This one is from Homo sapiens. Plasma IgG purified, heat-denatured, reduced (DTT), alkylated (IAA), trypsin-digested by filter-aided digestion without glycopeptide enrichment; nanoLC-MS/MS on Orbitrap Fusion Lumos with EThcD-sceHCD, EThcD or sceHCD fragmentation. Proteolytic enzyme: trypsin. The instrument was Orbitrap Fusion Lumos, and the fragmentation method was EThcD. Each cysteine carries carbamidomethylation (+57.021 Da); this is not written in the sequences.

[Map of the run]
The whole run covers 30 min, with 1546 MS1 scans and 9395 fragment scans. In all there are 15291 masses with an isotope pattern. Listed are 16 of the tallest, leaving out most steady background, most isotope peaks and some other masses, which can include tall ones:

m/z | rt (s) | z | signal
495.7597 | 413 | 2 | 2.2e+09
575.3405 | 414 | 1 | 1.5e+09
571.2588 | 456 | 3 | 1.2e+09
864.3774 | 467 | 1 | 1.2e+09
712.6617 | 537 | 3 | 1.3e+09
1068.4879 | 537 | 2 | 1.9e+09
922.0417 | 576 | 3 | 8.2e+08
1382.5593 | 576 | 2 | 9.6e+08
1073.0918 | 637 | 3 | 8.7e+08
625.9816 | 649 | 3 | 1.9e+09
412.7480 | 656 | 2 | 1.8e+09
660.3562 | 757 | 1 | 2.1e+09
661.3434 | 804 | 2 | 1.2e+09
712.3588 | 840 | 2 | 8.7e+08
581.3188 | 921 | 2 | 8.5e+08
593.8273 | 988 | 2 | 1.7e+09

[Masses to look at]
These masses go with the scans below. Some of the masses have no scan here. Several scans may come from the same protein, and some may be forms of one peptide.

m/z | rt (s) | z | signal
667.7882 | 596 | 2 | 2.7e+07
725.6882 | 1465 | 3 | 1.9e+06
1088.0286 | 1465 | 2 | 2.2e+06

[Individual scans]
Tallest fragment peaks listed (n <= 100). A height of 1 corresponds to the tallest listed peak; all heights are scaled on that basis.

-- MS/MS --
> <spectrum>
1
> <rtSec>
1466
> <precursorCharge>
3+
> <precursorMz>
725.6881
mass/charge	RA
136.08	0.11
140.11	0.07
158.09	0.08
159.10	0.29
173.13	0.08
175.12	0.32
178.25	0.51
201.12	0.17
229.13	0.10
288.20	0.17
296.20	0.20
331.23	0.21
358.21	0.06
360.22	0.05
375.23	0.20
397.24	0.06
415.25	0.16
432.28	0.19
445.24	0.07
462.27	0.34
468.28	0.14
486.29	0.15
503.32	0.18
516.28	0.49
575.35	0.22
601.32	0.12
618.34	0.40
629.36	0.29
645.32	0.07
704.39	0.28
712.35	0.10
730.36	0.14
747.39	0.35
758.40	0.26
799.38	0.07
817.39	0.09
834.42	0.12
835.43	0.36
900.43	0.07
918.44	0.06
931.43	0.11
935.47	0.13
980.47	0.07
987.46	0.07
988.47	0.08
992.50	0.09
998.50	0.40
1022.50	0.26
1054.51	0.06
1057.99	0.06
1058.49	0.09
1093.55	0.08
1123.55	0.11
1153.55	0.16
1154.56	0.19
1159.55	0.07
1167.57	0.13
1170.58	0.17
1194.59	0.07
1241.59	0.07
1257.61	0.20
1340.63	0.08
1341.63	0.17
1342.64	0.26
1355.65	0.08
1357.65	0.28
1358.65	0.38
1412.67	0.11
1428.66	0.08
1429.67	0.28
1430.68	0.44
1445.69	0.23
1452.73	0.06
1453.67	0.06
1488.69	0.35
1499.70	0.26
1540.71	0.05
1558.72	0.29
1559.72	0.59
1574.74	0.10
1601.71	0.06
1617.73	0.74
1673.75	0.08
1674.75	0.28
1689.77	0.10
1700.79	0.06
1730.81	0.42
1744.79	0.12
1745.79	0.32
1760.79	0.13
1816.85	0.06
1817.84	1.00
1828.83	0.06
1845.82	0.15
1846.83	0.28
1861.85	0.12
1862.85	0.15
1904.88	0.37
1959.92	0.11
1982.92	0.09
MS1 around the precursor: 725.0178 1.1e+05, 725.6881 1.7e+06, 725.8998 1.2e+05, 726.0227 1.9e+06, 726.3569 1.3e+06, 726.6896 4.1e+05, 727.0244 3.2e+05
Match: VTITADESTSTAYMELSSLR
Posterior probability: 0.99
Fragment annotation: 136.08 (immonium Y); 158.09 (y1-NH3); 159.10 (z1); 173.13 (a2); 175.12 (y1); 201.12 (b2); 288.20 (y2); 296.20 (b3-H2O); 331.23 (c3); 358.21 (y3-NH3); 360.22 (z3+H); 375.23 (y3); 397.24 (b4-H2O); 415.25 (b4); 432.28 (c4); 445.24 (y4-NH3); 462.27 (y4); 468.28 (b5-H2O); 486.29 (b5); 503.32 (c5); 575.35 (y5); 601.32 (b6); 618.34 (c6); 704.39 (y6); 712.35 (b7-H2O); 730.36 (b7); 747.39 (c7); 799.38 (b8-H2O); 817.39 (b8); 834.42 (c8); 835.43 (y7); 900.43 (b9-H2O); 918.44 (b9); 931.43 (y17++); 935.47 (c9); 987.46 (b10-H2O); 988.47 (b10-H2O isotope); 998.50 (y8); 1022.50 (c10); 1123.55 (c11); 1153.55 (y10-NH3); 1154.56 (z10); 1159.55 (b12-H2O); 1170.58 (y10); 1194.59 (c12); 1241.59 (z11); 1257.61 (y11); 1340.63 (b13); 1341.63 (y12-NH3); 1342.64 (z12); 1357.65 (c13); 1358.65 (y12); 1428.66 (y13-NH3); 1429.67 (z13); 1430.68 (z13+H); 1445.69 (y13); 1488.69 (c14); 1558.72 (z14); 1559.72 (z14+H); 1574.74 (y14); 1617.73 (c15); 1673.75 (z15); 1674.75 (z15+H); 1689.77 (y15); 1730.81 (c16); 1744.79 (z16); 1745.79 (z16+H); 1760.79 (y16); 1816.85 (c17-H); 1817.84 (c17); 1845.82 (z17); 1846.83 (z17+H); 1861.85 (y17); 1862.85 (y17 isotope); 1904.88 (c18); 1959.92 (z18+H); 1982.92 (b19-H2O)

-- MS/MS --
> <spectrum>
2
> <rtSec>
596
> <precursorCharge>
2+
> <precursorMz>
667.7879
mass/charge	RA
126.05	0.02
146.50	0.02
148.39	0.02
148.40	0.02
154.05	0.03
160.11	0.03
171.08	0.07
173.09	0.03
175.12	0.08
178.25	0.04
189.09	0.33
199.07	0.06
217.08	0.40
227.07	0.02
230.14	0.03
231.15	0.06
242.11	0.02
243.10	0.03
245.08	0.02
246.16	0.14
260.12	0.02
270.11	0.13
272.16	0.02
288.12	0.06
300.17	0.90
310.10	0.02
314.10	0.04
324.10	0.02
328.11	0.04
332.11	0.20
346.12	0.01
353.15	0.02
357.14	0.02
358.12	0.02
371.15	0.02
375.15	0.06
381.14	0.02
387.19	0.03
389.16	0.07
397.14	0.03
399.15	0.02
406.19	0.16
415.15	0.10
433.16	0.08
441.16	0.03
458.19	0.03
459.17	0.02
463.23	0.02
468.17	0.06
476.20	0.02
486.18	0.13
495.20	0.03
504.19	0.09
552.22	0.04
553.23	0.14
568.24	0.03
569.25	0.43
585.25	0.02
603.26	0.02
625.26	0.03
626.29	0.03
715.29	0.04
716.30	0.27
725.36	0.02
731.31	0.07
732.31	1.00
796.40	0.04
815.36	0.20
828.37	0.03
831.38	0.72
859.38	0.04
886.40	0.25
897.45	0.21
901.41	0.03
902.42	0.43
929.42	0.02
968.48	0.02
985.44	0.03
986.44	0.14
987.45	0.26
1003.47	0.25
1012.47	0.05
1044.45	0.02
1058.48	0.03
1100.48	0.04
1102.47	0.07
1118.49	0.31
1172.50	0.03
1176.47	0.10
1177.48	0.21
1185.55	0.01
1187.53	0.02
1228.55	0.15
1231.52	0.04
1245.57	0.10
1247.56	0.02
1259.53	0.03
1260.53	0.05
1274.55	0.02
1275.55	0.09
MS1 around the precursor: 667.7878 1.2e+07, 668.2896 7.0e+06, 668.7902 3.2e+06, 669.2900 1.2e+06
Match: SEDTAVYYCAR
Posterior probability: 0.99
Fragment annotation: 173.09 (internal TA); 175.12 (y1); 189.09 (a2); 199.07 (b2-H2O); 217.08 (b2); 227.07 (internal ED-H2O); 230.14 (z2); 231.15 (z2+H); 245.08 (internal ED); 246.16 (y2); 270.11 (internal DTA-H2O); 272.16 (internal TAV); 288.12 (internal DTA); 314.10 (b3-H2O); 324.10 (internal YC); 328.11 (internal EDT-H2O); 332.11 (b3); 346.12 (internal EDT); 387.19 (internal DTAV); 389.16 (y3-NH3); 406.19 (y3); 415.15 (b4-H2O); 433.16 (b4); 476.20 (a5); 486.18 (b5-H2O); 504.19 (b5); 552.22 (y4-NH3); 553.23 (z4); 569.25 (y4); 585.25 (b6-H2O); 603.26 (b6); 715.29 (y5-NH3); 716.30 (z5); 732.31 (y5); 815.36 (z6); 831.38 (y6); 886.40 (z7); 902.42 (y7); 986.44 (y8-NH3); 987.45 (z8); 1003.47 (y8); 1100.48 (y9-H2O); 1102.47 (z9); 1118.49 (y9); 1176.47 (c10-H); 1177.48 (c10); 1231.52 (z10)

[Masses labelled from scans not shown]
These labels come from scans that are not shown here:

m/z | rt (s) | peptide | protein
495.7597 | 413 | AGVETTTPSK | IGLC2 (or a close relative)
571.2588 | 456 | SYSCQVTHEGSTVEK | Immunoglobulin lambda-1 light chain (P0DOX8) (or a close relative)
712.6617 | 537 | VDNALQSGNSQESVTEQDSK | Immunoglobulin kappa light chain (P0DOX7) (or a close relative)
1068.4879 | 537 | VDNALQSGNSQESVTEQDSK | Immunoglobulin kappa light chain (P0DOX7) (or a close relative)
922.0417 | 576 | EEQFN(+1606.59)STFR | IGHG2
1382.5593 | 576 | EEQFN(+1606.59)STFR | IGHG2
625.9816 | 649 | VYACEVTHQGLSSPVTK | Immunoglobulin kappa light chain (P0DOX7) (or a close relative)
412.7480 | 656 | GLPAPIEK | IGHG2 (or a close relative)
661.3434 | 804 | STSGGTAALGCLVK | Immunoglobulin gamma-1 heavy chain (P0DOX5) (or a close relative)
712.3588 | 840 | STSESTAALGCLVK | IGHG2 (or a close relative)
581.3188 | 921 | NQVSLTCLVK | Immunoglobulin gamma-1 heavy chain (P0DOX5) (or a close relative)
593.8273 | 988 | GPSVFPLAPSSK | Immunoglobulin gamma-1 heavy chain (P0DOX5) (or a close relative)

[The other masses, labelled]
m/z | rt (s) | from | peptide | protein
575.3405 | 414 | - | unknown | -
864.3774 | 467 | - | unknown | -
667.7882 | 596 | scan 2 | SEDTAVYYCAR | IGHV1-69D (or a close relative)
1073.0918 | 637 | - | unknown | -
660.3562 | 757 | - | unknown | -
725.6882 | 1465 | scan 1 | VTITADESTSTAYMELSSLR | IGHV1-69D
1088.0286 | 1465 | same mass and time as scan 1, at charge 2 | VTITADESTSTAYMELSSLR | IGHV1-69D

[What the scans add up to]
- Scans 1 and 2: 2 peptides of Immunoglobulin heavy variable 1-69D (IGHV1-69D, A0A0B4J2H0). These scans cover residues 87-117 of its 117 residues. 1 of the peptides could also come from a close relative.